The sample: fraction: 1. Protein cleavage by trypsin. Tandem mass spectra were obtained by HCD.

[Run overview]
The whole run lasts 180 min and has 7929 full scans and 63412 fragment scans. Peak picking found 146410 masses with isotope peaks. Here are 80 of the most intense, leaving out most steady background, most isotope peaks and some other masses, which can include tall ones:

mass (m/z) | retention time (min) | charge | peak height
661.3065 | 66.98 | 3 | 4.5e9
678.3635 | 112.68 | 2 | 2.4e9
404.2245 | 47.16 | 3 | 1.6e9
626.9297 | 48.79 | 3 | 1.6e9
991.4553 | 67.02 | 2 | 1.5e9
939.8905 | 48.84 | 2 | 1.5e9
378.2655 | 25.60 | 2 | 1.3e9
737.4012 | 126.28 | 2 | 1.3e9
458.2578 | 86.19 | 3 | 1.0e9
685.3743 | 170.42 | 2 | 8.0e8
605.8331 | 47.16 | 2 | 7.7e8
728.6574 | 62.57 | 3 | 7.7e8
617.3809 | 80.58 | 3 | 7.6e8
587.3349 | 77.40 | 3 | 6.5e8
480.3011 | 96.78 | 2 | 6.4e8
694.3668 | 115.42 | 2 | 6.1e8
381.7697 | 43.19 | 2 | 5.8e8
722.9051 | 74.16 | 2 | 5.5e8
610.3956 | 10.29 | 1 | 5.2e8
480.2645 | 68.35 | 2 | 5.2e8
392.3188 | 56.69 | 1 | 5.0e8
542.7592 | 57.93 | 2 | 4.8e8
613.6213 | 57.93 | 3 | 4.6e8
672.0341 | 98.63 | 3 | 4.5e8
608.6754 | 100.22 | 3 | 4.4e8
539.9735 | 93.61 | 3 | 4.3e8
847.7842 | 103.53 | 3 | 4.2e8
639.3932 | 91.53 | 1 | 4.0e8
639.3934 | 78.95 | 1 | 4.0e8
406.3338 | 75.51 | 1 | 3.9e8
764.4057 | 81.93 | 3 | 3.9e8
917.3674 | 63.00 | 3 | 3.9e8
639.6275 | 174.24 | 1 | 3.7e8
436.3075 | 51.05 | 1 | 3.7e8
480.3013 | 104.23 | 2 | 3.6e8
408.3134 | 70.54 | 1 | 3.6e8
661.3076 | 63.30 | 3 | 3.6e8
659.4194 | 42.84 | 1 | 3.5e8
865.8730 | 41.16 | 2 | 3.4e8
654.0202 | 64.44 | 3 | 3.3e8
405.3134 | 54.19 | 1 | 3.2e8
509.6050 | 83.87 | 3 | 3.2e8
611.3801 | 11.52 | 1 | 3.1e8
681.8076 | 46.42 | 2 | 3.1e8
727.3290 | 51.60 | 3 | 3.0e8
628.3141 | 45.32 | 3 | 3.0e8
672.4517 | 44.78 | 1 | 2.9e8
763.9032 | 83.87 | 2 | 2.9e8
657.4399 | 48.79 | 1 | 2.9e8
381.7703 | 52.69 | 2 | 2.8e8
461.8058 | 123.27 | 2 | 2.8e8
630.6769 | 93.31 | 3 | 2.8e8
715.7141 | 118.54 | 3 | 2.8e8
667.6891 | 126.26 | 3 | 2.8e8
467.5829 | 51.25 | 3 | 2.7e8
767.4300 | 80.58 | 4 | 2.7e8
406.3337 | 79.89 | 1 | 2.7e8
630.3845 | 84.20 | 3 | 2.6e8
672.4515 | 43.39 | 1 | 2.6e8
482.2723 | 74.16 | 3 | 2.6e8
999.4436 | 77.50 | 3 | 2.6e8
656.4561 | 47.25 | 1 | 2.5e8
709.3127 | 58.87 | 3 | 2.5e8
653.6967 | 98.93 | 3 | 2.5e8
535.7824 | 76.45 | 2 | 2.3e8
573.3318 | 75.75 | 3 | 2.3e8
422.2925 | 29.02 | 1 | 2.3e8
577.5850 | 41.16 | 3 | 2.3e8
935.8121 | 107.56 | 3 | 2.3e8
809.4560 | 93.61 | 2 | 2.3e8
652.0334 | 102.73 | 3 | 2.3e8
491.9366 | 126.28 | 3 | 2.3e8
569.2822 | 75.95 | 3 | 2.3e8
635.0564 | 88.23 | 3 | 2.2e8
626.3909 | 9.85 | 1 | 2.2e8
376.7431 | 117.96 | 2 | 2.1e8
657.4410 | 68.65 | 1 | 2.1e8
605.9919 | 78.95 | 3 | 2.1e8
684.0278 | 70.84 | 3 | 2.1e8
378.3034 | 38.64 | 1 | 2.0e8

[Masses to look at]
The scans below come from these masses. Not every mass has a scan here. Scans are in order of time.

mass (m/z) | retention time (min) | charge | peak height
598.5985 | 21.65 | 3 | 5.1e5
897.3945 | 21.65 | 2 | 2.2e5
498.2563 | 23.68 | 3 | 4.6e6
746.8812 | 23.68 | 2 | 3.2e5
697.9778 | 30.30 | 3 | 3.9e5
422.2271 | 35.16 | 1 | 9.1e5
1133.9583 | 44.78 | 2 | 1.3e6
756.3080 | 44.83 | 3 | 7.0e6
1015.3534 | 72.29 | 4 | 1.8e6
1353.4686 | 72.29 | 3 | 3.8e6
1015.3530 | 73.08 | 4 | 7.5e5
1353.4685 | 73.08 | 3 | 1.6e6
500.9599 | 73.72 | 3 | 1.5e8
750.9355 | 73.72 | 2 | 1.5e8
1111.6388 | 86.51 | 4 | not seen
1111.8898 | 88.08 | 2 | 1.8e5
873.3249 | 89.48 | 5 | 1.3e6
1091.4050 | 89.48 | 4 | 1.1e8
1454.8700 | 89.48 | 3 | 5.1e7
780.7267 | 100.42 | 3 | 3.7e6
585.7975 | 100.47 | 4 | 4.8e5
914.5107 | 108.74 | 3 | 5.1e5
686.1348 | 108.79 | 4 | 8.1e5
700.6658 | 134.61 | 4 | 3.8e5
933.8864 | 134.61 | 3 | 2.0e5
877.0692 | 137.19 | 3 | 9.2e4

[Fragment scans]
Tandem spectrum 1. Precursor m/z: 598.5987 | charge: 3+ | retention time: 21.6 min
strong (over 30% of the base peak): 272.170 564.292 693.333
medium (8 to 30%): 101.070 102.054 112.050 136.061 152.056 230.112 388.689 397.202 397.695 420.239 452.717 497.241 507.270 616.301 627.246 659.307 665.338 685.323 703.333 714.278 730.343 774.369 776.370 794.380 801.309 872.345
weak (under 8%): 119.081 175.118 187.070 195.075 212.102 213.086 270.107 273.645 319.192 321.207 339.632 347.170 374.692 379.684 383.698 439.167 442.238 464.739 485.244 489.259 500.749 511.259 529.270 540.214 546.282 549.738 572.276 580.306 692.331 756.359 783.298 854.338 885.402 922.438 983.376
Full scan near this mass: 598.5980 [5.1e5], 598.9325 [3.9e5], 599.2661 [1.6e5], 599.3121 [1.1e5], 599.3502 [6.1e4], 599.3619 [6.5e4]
Assignments: 175.118 y1 +R, 272.170 y2 +P, 439.167 y3 +S[+79.9663], 540.214 y4 +T, 627.246 y5 +S, 714.278 y6 +S, 801.309 y7 +S, 872.345 y8 +A, 420.239 b1 +[+304.2071]-D, 507.270 b2 +S, 564.292 b3 +G, 693.333 b4 +E, 794.380 b5 +T, 922.438 b6 +Q, 442.238 y4-H3PO4, 529.270 y5-H3PO4, 616.301 y6-H3PO4, 703.333 y7-H3PO4, 783.298 y7-H2O, 774.369 y8-H3PO4, 854.338 y8-H2O, 983.376 y9-NH3, 489.259 b2-H2O, 546.282 b3-H2O, 776.370 b5-H2O, 665.338 a4, 187.070 int GE, 212.102 int TQ-H2O, 230.112 int TQ, 101.070 Q immonium, 102.054 E immonium
Suggested sequence: [+304.2071]-DSGETQASSSTS[+79.9663]PR
Conf.: 98%

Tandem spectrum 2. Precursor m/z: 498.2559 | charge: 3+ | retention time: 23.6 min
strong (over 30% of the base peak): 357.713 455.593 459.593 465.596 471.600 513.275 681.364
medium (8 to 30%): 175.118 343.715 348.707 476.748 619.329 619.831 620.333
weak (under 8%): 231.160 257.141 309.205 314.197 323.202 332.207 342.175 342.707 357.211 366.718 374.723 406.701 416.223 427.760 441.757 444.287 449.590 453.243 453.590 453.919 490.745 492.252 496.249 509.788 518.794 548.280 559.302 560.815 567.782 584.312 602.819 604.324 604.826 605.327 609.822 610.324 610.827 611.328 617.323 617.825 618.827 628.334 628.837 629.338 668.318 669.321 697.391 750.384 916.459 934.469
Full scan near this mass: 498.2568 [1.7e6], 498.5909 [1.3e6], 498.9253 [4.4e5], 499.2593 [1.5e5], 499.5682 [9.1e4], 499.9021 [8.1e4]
Assignments: 175.118 y1 +R, 416.223 y4 +GPS, 513.275 y5 +P, 257.141 y5^2+, 584.312 y6 +A, 681.364 y7 +P, 231.160 b1^2+ +[+304.2071]-R, 323.202 b3^2+ +PS, 406.701 b4^2+ +S[+79.9663], 490.745 b6^2+ +PA, 567.782 b8^2+ +PG, 342.175 y3-NH3, 496.249 y5-NH3, 750.384 y8-H3PO4, 934.469 y10-H3PO4, 314.197 b3-H2O^2+, 357.713 b4-H3PO4^2+, 441.757 b6-H3PO4^2+, 518.794 b8-H3PO4^2+, 465.596 prec-H3PO4^3+, 492.252 prec-H2O^3+
Suggested sequence: [+304.2071]-RPSS[+79.9663]PAPGPSR
Conf.: 90%
Runners-up: [+304.2071]-RPS[+79.9663]SPAPGPSR - 5%

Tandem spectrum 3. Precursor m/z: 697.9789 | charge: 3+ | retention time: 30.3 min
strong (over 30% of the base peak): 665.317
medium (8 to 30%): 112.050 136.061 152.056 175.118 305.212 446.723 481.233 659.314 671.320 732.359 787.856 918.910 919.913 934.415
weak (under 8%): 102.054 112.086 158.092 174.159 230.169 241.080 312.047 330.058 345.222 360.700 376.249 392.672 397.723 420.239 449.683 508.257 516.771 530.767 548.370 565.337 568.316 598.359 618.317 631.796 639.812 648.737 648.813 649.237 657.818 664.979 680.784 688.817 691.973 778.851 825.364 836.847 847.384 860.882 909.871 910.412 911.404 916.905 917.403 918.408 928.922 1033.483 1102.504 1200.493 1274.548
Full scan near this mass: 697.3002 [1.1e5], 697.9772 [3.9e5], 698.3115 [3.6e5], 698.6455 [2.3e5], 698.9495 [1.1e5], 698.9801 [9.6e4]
Assignments: 175.118 y1 +R, 345.222 y3 +AV, 618.317 y6 +GSE, 732.359 y7 +N, 847.384 y8 +D, 934.415 y9 +S, 1033.483 y10 +V, 836.847 y16^2+, 420.239 b1 +[+304.2071]-D, 360.700 b4^2+ +SGR, 446.723 b6^2+ +GD, 680.784 b10^2+, 909.871 b15^2+, 158.092 y1-NH3, 1102.504 y11-H3PO4, 1274.548 y13-H3PO4, 787.856 y16-H3PO4^2+, 481.233 b7-H3PO4^2+, 530.767 b8-H3PO4^2+, 631.796 b10-H3PO4^2+, 688.817 b11-H3PO4^2+, 825.364 b14-H3PO4^2+, 860.882 b15-H3PO4^2+, 910.412 b16-H3PO4^2+, 665.317 prec-H3PO4^3+, 691.973 prec-H2O^3+, 102.054 E immonium, 112.086 R-NH3 immonium, 305.212 tag ion
Suggested sequence: [+304.2071]-DSGRGDS[+79.9663]VSDNGSEAVR
Conf.: 99%

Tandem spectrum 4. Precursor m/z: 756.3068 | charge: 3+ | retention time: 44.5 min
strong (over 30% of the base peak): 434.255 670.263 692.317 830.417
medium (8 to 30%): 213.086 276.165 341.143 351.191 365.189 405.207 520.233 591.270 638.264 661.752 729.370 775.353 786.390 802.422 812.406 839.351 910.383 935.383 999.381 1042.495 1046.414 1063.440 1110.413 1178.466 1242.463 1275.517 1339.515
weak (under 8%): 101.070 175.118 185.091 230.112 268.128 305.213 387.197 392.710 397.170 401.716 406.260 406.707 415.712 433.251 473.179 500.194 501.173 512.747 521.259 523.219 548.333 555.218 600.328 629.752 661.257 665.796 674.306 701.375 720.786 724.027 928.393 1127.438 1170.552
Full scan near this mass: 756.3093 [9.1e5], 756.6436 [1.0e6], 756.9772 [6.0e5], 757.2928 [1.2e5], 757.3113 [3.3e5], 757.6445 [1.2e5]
Assignments: 175.118 y1 +R, 276.165 y2 +T, 405.207 y3 +E, 520.233 y4 +D, 591.270 y5 +A, 692.317 y6 +T, 839.351 y7 +M[+15.9949], 999.381 y8 +C[+57.0215], 500.194 y8^2+, 1127.438 y9 +Q, 1242.463 y10 +D, 1339.515 y11 +P, 670.263 y11^2+, 720.786 y12^2+ +T, 434.255 b1 +[+304.2071]-E, 928.393 b5, 387.197 y3-H2O, 674.306 y6-H2O, 775.353 y7-CH4SO, 935.383 y8-CH4SO, 1063.440 y9-CH4SO, 1110.413 y9-NH3, 555.218 y9-H2O^2+, 1178.466 y10-CH4SO, 1275.517 y11-CH4SO, 638.264 y11-CH4SO^2+, 661.257 y11-H2O^2+, 661.752 y11-NH3^2+, 600.328 b3-H3PO4, 729.370 b4-H3PO4, 830.417 b5-H3PO4, 910.383 b5-H2O, 1042.495 b7-H3PO4, 1170.552 b8-H3PO4, 406.260 a1, 185.091 int PD-CO, 213.086 int PD, 341.143 int PDQ, 501.173 int PDQC[+57.0215], 101.070 Q immonium, 305.213 tag ion
Suggested sequence: [+304.2071]-EPS[+79.9663]ETPDQC[+57.0215]M[+15.9949]TADETR
Conf.: 99%

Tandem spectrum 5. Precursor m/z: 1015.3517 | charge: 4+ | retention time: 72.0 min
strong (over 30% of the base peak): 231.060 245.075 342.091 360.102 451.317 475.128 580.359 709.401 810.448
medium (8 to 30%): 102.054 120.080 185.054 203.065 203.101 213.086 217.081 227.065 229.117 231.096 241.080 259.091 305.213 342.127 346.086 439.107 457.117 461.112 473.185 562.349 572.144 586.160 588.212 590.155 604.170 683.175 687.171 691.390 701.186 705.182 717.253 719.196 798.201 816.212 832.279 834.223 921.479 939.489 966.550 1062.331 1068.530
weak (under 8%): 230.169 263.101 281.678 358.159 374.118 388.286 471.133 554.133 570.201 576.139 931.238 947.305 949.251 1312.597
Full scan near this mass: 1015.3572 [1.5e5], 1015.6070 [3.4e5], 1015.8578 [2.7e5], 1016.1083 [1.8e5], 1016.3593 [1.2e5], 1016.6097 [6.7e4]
Assignments: 451.317 y1 +K[+304.2071], 580.359 y2 +E, 709.401 y3 +E, 810.448 y4 +T, 939.489 y5 +E, 1068.530 y6 +E, 1312.597 y8 +DE, 229.117 b2 +LD, 358.159 b3 +E, 473.185 b4 +D, 588.212 b5 +D, 717.253 b6 +E, 832.279 b7 +D, 947.305 b8 +D, 1062.331 b9 +D, 562.349 y2-H2O, 281.678 y2-H2O^2+, 691.390 y3-H2O, 921.479 y5-H2O, 570.201 b5-H2O, 203.065 int DD-CO, 203.101 int ET-CO, 213.086 int ET-H2O, 217.081 int DE-CO, 227.065 int DE-H2O, 231.060 int DD, 231.096 int ET, 241.080 int EE-H2O, 245.075 int DE, 259.091 int EE, 263.101 int DF, 342.091 int DED-H2O, 346.086 int DDD, 360.102 int DED, 374.118 int DEE, 461.112 int DDDD, 475.128 int DEDD, 102.054 E immonium, 120.080 F immonium, 305.213 tag ion
Suggested sequence: LDEDDEDDDEDDEDDEDDDDDDFDEEETEEK[+304.2071]
Conf.: 99%

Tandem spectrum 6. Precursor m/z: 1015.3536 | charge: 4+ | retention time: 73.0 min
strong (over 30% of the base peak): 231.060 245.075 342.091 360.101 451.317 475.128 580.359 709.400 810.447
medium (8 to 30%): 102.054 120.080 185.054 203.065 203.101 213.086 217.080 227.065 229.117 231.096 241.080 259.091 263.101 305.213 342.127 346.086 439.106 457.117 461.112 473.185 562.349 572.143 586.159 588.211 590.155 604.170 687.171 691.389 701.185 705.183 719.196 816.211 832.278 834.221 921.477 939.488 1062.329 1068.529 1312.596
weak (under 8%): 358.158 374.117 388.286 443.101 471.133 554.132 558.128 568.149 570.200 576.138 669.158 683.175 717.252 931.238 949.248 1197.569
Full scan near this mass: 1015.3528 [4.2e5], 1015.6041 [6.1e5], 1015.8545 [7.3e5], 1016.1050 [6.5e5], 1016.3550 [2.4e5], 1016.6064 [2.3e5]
The same precursor as scan 5. The peaks in common include that scan's b9, y1, y2, y3, y4, y5, y6 and y8.
Assignments: 451.317 y1 +K[+304.2071], 580.359 y2 +E, 709.400 y3 +E, 810.447 y4 +T, 939.488 y5 +E, 1068.529 y6 +E, 1197.569 y7 +E, 1312.596 y8 +D, 229.117 b2 +LD, 358.158 b3 +E, 473.185 b4 +D, 588.211 b5 +D, 717.252 b6 +E, 832.278 b7 +D, 1062.329 b9 +DD, 562.349 y2-H2O, 691.389 y3-H2O, 921.477 y5-H2O, 570.200 b5-H2O, 203.065 int DD-CO, 203.101 int ET-CO, 213.086 int ET-H2O, 217.080 int DE-CO, 227.065 int DE-H2O, 231.060 int DD, 231.096 int ET, 241.080 int EE-H2O, 245.075 int DE, 259.091 int EE, 263.101 int DF, 342.091 int DED-H2O, 346.086 int DDD, 360.101 int DED, 374.117 int DEE, 461.112 int DDDD, 475.128 int DEDD, 102.054 E immonium, 120.080 F immonium, 305.213 tag ion
Suggested sequence: LDEDDEDDDEDDEDDEDDDDDDFDEEETEEK[+304.2071]
Conf.: 99%

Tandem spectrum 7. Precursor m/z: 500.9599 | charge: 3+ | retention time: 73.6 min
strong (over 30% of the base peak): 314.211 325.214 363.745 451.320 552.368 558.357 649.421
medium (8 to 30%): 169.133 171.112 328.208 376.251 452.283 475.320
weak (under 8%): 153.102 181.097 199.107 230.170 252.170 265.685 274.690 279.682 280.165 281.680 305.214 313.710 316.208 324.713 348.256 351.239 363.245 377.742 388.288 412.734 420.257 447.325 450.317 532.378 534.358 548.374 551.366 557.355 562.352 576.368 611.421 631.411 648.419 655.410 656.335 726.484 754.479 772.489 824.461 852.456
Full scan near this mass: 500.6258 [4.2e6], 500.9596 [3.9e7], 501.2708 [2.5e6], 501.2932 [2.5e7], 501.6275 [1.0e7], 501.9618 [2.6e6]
Assignments: 451.320 y1 +K[+304.2071], 552.368 y2 +T, 649.421 y3 +P, 325.214 y3^2+, 376.251 b1 +[+304.2071]-A, 475.320 b2 +V, 656.335 b3 +T[+79.9663], 852.456 b5 +PV, 534.358 y2-H2O, 631.411 y3-H2O, 316.208 y3-H2O^2+, 558.357 b3-H3PO4, 655.410 b4-H3PO4, 754.479 b5-H3PO4, 348.256 a1, 447.325 a2, 824.461 a5, 171.112 int PT-CO, 181.097 int PT-H2O, 199.107 int PT, 305.214 tag ion
Suggested sequence: [+304.2071]-AVT[+79.9663]PVPTK[+304.2071]
Conf.: 99%

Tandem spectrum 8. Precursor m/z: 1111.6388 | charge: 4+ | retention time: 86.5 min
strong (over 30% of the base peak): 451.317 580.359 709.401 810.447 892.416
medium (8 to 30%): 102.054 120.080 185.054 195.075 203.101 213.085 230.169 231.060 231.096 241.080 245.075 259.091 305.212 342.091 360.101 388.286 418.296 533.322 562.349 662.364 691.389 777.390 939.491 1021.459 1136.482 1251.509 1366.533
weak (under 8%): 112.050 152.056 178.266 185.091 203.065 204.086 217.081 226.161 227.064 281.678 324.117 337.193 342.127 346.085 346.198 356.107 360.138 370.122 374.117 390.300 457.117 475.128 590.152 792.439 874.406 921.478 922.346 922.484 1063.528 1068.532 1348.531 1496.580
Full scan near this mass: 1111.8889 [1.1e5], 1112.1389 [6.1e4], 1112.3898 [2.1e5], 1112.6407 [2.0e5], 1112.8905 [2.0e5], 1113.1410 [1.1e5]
Assignments: 451.317 y1 +K[+304.2071], 226.161 y1^2+, 580.359 y2 +E, 709.401 y3 +E, 418.296 b1 +[+304.2071]-L, 533.322 b2 +D, 662.364 b3 +E, 777.390 b4 +D, 892.416 b5 +D, 1021.459 b6 +E, 1136.482 b7 +D, 1251.509 b8 +D, 1366.533 b9 +D, 562.349 y2-H2O, 281.678 y2-H2O^2+, 691.389 y3-H2O, 346.198 y3-H2O^2+, 792.439 y4-H3PO4, 921.478 y5-H3PO4, 874.406 b5-H2O, 1348.531 b9-H2O, 390.300 a1, 203.065 int DD-CO, 217.081 int DE-CO, 227.064 int DE-H2O, 231.060 int DD, 231.096 int EE-CO, 241.080 int EE-H2O, 245.075 int DE, 259.091 int EE, 342.091 int DED-H2O, 346.085 int DDD, 356.107 int DEE-H2O, 360.101 int DED, 374.117 int DEE, 475.128 int DEDD, 102.054 E immonium, 120.080 F immonium, 305.212 tag ion, 922.484 y5-H3PO4 13C
Suggested sequence: [+304.2071]-LDEDDEDDDEDDEDDEDDDDDDFDEEET[+79.9663]EEK[+304.2071] isolated at M+1
Conf.: 90%

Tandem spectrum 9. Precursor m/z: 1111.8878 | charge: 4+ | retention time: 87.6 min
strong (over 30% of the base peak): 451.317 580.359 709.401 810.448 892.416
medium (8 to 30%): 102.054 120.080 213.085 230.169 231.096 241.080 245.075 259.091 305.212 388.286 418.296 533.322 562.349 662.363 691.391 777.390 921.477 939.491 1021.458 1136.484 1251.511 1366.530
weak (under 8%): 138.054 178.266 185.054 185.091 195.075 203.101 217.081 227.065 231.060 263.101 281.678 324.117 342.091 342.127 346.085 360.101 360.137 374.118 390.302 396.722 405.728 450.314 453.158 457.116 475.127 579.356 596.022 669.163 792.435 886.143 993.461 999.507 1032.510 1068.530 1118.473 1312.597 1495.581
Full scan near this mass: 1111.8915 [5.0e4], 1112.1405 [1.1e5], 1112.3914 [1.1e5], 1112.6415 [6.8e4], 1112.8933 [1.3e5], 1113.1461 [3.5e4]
Assignments: 451.317 y1 +K[+304.2071], 580.359 y2 +E, 709.401 y3 +E, 418.296 b1 +[+304.2071]-L, 533.322 b2 +D, 662.363 b3 +E, 777.390 b4 +D, 892.416 b5 +D, 1021.458 b6 +E, 1136.484 b7 +D, 1251.511 b8 +D, 1366.530 b9 +D, 1495.581 b10 +E, 562.349 y2-H2O, 281.678 y2-H2O^2+, 691.391 y3-H2O, 792.435 y4-H3PO4, 396.722 y4-H3PO4^2+, 921.477 y5-H3PO4, 1118.473 b7-H2O, 390.302 a1, 993.461 a6, 217.081 int DE-CO, 227.065 int DE-H2O, 231.060 int DD, 231.096 int EE-CO, 241.080 int EE-H2O, 245.075 int DE, 259.091 int EE, 263.101 int DF, 342.091 int DED-H2O, 346.085 int DDD, 360.101 int DED, 374.118 int DEE, 475.127 int DEDD, 102.054 E immonium, 120.080 F immonium, 305.212 tag ion
Suggested sequence: [+304.2071]-LDEDDEDDDEDDEDDEDDDDDDFDEEET[+79.9663]EEK[+304.2071] isolated at M+2
Conf.: 90%

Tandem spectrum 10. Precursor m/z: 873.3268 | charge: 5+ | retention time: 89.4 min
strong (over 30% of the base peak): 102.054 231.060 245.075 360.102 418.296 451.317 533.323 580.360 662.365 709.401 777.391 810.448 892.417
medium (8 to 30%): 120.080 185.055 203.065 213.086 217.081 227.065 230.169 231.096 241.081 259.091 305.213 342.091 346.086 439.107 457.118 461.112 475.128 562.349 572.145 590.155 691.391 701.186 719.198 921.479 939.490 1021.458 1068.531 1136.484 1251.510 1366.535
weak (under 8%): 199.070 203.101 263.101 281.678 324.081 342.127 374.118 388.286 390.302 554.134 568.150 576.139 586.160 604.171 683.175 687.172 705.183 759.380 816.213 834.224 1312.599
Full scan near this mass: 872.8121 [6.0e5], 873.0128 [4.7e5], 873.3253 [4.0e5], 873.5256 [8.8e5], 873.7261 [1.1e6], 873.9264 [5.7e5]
Against scan 6, this peptide measures about 304.21 Da heavier. Shared peaks include scan 6's y1, y2, y3, y4, y5, y6 and y8. Shifted by that mass: that scan's b2 to 533.323, b3 to 662.365, b4 to 777.391, b5 to 892.417, b6 to 1021.458.
Assignments: 451.317 y1 +K[+304.2071], 580.360 y2 +E, 709.401 y3 +E, 810.448 y4 +T, 939.490 y5 +E, 1068.531 y6 +E, 1312.599 y8 +DE, 418.296 b1 +[+304.2071]-L, 533.323 b2 +D, 662.365 b3 +E, 777.391 b4 +D, 892.417 b5 +D, 1021.458 b6 +E, 1136.484 b7 +D, 1251.510 b8 +D, 1366.535 b9 +D, 562.349 y2-H2O, 281.678 y2-H2O^2+, 691.391 y3-H2O, 921.479 y5-H2O, 759.380 b4-H2O, 390.302 a1, 203.065 int DD-CO, 203.101 int ET-CO, 213.086 int ET-H2O, 217.081 int DE-CO, 227.065 int DE-H2O, 231.060 int DD, 231.096 int ET, 241.081 int EE-H2O, 245.075 int DE, 259.091 int EE, 263.101 int DF, 342.091 int DED-H2O, 346.086 int DDD, 360.102 int DED, 374.118 int DEE, 461.112 int DDDD, 475.128 int DEDD, 102.054 E immonium, 120.080 F immonium, 305.213 tag ion
Suggested sequence: [+304.2071]-LDEDDEDDDEDDEDDEDDDDDDFDEEETEEK[+304.2071]
Conf.: 99%

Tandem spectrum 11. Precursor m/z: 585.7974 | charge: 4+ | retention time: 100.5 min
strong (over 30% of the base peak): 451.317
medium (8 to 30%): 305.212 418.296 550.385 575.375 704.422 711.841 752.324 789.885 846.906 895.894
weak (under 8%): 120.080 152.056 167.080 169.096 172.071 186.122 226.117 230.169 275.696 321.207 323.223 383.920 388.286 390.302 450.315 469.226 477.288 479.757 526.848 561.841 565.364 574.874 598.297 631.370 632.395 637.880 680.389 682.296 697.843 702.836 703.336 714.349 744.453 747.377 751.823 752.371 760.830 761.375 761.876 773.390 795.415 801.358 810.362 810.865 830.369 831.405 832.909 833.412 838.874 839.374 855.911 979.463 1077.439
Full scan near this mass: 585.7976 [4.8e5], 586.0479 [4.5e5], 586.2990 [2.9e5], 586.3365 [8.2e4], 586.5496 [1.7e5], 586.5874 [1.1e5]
Assignments: 451.317 y1 +K[+304.2071], 550.385 y2 +V, 275.696 y2^2+, 418.296 b1 +[+304.2071]-L, 565.364 b2 +F, 680.389 b3 +D, 795.415 b4 +D, 1077.439 b6 +S[+79.9663]D, 760.830 b10^2+, 810.362 b11^2+ +V, 838.874 b12^2+ +G, 895.894 b13^2+ +N, 704.422 y4-NH3, 979.463 b6-H3PO4, 711.841 b10-H3PO4^2+, 751.823 b10-H2O^2+, 761.375 b11-H3PO4^2+, 801.358 b11-H2O^2+, 789.885 b12-H3PO4^2+, 846.906 b13-H3PO4^2+, 390.302 a1, 172.071 int GN, 120.080 F immonium, 305.212 tag ion, 752.324 b10-H2O^2+ 13C, 761.876 b11-H3PO4^2+ 13C, 810.865 b11^2+ 13C, 839.374 b12^2+ 13C
Suggested sequence: [+304.2071]-LFDDS[+79.9663]DERGTVGNVK[+304.2071]
Conf.: 95%

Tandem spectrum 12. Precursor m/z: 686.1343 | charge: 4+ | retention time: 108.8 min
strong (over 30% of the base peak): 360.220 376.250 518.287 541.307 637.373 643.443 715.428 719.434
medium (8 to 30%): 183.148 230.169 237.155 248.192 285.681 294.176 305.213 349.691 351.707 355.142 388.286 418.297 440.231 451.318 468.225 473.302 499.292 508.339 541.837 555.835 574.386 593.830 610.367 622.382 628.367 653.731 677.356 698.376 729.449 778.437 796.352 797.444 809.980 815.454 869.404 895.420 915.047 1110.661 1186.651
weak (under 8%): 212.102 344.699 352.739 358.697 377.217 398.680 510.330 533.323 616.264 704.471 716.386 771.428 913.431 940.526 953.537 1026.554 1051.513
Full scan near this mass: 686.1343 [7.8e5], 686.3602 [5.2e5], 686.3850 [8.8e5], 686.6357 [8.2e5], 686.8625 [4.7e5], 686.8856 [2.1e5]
Assignments: 451.318 y1 +K[+304.2071], 508.339 y2 +G, 622.382 y3 +N, 719.434 y4 +P, 360.220 y4^2+, 1186.651 y8, 593.830 y8^2+, 809.980 y9^2+ +K[+304.2071], 915.047 y11^2+ +PI, 610.367 y11^3+, 616.264 b3 +[+304.2071]-SGS[+79.9663], 913.431 b6 +PTV, 778.437 b9^2+ +PIK[+304.2071], 351.707 y4-NH3^2+, 518.287 b3-H3PO4, 716.386 b5-H3PO4, 796.352 b5-H2O, 815.454 b6-H3PO4, 895.420 b6-H2O, 729.449 b9-H3PO4^2+, 355.142 int PPC[+57.0215], 468.225 int PPC[+57.0215]I, 643.443 int PIK[+304.2071], 305.213 tag ion
Suggested sequence: [+304.2071]-SGS[+79.9663]PTVPIK[+304.2071]PPC[+57.0215]IPNGK[+304.2071]
Conf.: 90%
Runners-up: [+304.2071]-S[+79.9663]GSPTVPIK[+304.2071]PPC[+57.0215]IPNGK[+304.2071] - 10%

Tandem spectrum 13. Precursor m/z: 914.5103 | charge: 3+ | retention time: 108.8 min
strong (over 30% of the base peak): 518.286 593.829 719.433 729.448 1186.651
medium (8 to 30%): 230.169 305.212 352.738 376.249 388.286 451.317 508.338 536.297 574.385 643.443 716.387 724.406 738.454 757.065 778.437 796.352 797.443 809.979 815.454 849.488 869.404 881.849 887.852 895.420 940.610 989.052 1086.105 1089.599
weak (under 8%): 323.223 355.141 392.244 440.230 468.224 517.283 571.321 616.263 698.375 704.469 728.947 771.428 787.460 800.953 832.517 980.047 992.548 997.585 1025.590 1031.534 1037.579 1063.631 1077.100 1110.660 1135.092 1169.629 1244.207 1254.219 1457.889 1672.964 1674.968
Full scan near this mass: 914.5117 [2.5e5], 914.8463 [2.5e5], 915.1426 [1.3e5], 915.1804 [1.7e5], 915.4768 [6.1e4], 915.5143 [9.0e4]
Same neutral mass as scan 12, in a different charge state and at about the same time. The peaks in common include scan 12's b3, b9^2+, y1, y2, y4, y8, y8^2+ and y9^2+.
Assignments: 451.317 y1 +K[+304.2071], 508.338 y2 +G, 719.433 y4 +PN, 832.517 y5 +I, 992.548 y6 +C[+57.0215], 1089.599 y7 +P, 1186.651 y8 +P, 593.829 y8^2+, 809.979 y9^2+ +K[+304.2071], 1063.631 y14^2+, 392.244 b1 +[+304.2071]-S, 616.263 b3 +GS[+79.9663], 778.437 b9^2+, 1169.629 y8-NH3, 518.286 b3-H3PO4, 716.387 b5-H3PO4, 796.352 b5-H2O, 815.454 b6-H3PO4, 895.420 b6-H2O, 1025.590 b8-H3PO4, 1457.889 b9-H3PO4, 729.448 b9-H3PO4^2+, 881.849 prec-H3PO4^3+, 355.141 int PPC[+57.0215], 468.224 int PPC[+57.0215]I, 643.443 int PIK[+304.2071], 940.610 int PTVPIK[+304.2071], 305.212 tag ion
Suggested sequence: [+304.2071]-SGS[+79.9663]PTVPIK[+304.2071]PPC[+57.0215]IPNGK[+304.2071]
Conf.: 98%

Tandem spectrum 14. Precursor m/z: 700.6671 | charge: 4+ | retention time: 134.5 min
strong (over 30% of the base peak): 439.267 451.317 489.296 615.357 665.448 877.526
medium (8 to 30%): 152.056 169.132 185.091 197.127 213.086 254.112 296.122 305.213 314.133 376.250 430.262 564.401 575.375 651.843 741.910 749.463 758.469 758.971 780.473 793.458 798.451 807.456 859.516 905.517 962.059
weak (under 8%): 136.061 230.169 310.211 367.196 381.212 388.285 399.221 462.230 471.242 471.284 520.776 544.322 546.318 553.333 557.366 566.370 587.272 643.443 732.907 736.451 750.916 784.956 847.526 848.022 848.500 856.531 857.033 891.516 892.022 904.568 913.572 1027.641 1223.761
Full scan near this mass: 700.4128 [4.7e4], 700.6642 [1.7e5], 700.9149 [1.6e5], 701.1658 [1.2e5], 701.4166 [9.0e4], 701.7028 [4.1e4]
Assignments: 451.317 y1 +K[+304.2071], 564.401 y2 +I, 665.448 y3 +T, 780.473 y4 +D, 877.526 y5 +P, 439.267 y5^2+, 587.272 b2 +[+304.2071]-TT[+79.9663], 615.357 b5^2+ +PLK[+304.2071], 750.916 b8^2+ +PSS, 807.456 b9^2+ +L, 905.517 b11^2+ +PV, 962.059 b12^2+ +I, 859.516 y5-H2O, 430.262 y5-H2O^2+, 489.296 b2-H3PO4, 566.370 b5-H3PO4^2+, 741.910 b8-H2O^2+, 758.469 b9-H3PO4^2+, 798.451 b9-H2O^2+, 856.531 b11-H3PO4^2+, 169.132 int PV-CO, 185.091 int PS, 197.127 int PV, 213.086 int PD, 296.122 int PDT-H2O, 310.211 int LPV, 314.133 int PDT, 643.443 int PLK[+304.2071], 305.213 tag ion, 758.971 b9-H3PO4^2+ 13C, 857.033 b11-H3PO4^2+ 13C
Suggested sequence: [+304.2071]-TT[+79.9663]PLK[+304.2071]PSSLPVIPDTIK[+304.2071]
Conf.: 65%
Runners-up: [+304.2071]-T[+79.9663]TPLK[+304.2071]PSSLPVIPDTIK[+304.2071] - 35%

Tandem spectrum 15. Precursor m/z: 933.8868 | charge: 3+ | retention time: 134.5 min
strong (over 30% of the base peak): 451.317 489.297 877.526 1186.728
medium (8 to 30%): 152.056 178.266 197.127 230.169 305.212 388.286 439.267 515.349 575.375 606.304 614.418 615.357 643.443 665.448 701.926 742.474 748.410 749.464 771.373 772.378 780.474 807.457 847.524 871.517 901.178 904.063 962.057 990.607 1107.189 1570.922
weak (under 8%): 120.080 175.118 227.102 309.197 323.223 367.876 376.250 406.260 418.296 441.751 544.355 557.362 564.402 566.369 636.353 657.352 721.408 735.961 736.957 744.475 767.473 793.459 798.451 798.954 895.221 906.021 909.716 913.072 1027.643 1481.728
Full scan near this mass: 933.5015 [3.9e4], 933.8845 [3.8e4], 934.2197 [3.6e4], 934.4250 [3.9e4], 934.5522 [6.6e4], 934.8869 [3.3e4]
Assignments: 451.317 y1 +K[+304.2071], 564.402 y2 +I, 665.448 y3 +T, 780.474 y4 +D, 877.526 y5 +P, 439.267 y5^2+, 990.607 y6 +I, 1186.728 y8 +PV, 1570.922 y12, 1107.189 y15^2+ +PLK[+304.2071], 406.260 b1 +[+304.2071]-T, 615.357 b5^2+, 807.457 b9^2+, 962.057 b12^2+ +PVI, 489.297 b2-H3PO4, 566.369 b5-H3PO4^2+, 701.926 b8-H3PO4^2+, 798.451 b9-H2O^2+, 913.072 b12-H3PO4^2+, 197.127 int PV, 643.443 int PLK[+304.2071], 305.212 tag ion, 798.954 b9-H2O^2+ 13C
Suggested sequence: [+304.2071]-TT[+79.9663]PLK[+304.2071]PSSLPVIPDTIK[+304.2071]
Conf.: 98%

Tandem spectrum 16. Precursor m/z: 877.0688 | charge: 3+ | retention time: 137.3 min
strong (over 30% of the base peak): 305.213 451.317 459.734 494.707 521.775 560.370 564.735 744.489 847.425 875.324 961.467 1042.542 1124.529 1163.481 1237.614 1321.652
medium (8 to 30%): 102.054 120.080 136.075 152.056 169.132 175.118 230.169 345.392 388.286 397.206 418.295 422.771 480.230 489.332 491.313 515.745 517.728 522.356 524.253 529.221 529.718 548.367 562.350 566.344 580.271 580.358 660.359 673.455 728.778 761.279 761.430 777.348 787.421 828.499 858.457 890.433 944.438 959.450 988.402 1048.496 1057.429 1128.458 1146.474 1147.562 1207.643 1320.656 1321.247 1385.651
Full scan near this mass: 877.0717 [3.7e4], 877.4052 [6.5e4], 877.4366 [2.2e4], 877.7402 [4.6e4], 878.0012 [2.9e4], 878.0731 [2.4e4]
Assignments: 175.118 y1 +R, 580.271 y4 +EFE, 847.425 y7 +PGL, 961.467 y8 +N, 1124.529 y9 +Y, 1237.614 y10 +L, 761.279 b3 +[+304.2071]-S[+79.9663]C[+57.0215]E, 875.324 b4 +N, 988.402 b5 +L, 1146.474 b7 +SA, 944.438 y8-NH3, 1320.656 y11-CH4SO, 777.348 b4-H3PO4, 890.433 b5-H3PO4, 1057.429 b6-H2O, 1048.496 b7-H3PO4, 1128.458 b7-H2O, 1147.562 b8-H3PO4, 397.206 int PGLE, 102.054 E immonium, 120.080 F immonium, 136.075 Y immonium, 305.213 tag ion
Suggested sequence: [+304.2071]-S[+79.9663]C[+57.0215]ENLSAVM[+15.9949]LYNPGLEFER
Conf.: 98%

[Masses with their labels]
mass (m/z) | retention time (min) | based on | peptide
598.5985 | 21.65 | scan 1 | [+304.2071]-DSGETQASSSTS[+79.9663]PR
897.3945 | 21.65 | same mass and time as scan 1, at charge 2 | [+304.2071]-DSGETQASSSTS[+79.9663]PR
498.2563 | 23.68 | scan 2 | [+304.2071]-RPSS[+79.9663]PAPGPSR (site uncertain)
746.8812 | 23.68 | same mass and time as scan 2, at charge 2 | [+304.2071]-RPSS[+79.9663]PAPGPSR (site uncertain)
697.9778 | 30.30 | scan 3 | [+304.2071]-DSGRGDS[+79.9663]VSDNGSEAVR
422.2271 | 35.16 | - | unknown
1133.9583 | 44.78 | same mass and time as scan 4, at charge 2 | [+304.2071]-EPS[+79.9663]ETPDQC[+57.0215]M[+15.9949]TADETR
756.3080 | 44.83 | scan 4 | [+304.2071]-EPS[+79.9663]ETPDQC[+57.0215]M[+15.9949]TADETR
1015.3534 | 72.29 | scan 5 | LDEDDEDDDEDDEDDEDDDDDDFDEEETEEK[+304.2071]
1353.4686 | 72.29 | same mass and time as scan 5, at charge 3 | LDEDDEDDDEDDEDDEDDDDDDFDEEETEEK[+304.2071]
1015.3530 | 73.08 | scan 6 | LDEDDEDDDEDDEDDEDDDDDDFDEEETEEK[+304.2071]
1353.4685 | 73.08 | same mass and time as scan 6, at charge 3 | LDEDDEDDDEDDEDDEDDDDDDFDEEETEEK[+304.2071]
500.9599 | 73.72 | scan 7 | [+304.2071]-AVT[+79.9663]PVPTK[+304.2071]
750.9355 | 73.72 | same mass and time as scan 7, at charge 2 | [+304.2071]-AVT[+79.9663]PVPTK[+304.2071]
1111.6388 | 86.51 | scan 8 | [+304.2071]-LDEDDEDDDEDDEDDEDDDDDDFDEEET[+79.9663]EEK[+304.2071] isolated at M+1
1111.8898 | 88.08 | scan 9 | [+304.2071]-LDEDDEDDDEDDEDDEDDDDDDFDEEET[+79.9663]EEK[+304.2071] isolated at M+2
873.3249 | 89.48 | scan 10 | [+304.2071]-LDEDDEDDDEDDEDDEDDDDDDFDEEETEEK[+304.2071]
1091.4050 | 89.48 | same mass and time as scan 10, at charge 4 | [+304.2071]-LDEDDEDDDEDDEDDEDDDDDDFDEEETEEK[+304.2071]
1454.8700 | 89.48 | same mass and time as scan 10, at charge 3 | [+304.2071]-LDEDDEDDDEDDEDDEDDDDDDFDEEETEEK[+304.2071]
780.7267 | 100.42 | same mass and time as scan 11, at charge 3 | [+304.2071]-LFDDS[+79.9663]DERGTVGNVK[+304.2071]
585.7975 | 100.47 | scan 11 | [+304.2071]-LFDDS[+79.9663]DERGTVGNVK[+304.2071]
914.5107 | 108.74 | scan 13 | [+304.2071]-SGS[+79.9663]PTVPIK[+304.2071]PPC[+57.0215]IPNGK[+304.2071]
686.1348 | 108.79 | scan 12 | [+304.2071]-SGS[+79.9663]PTVPIK[+304.2071]PPC[+57.0215]IPNGK[+304.2071] (site uncertain)
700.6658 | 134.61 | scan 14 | [+304.2071]-TT[+79.9663]PLK[+304.2071]PSSLPVIPDTIK[+304.2071] (site uncertain)
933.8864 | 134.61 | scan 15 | [+304.2071]-TT[+79.9663]PLK[+304.2071]PSSLPVIPDTIK[+304.2071]
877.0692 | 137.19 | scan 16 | [+304.2071]-S[+79.9663]C[+57.0215]ENLSAVM[+15.9949]LYNPGLEFER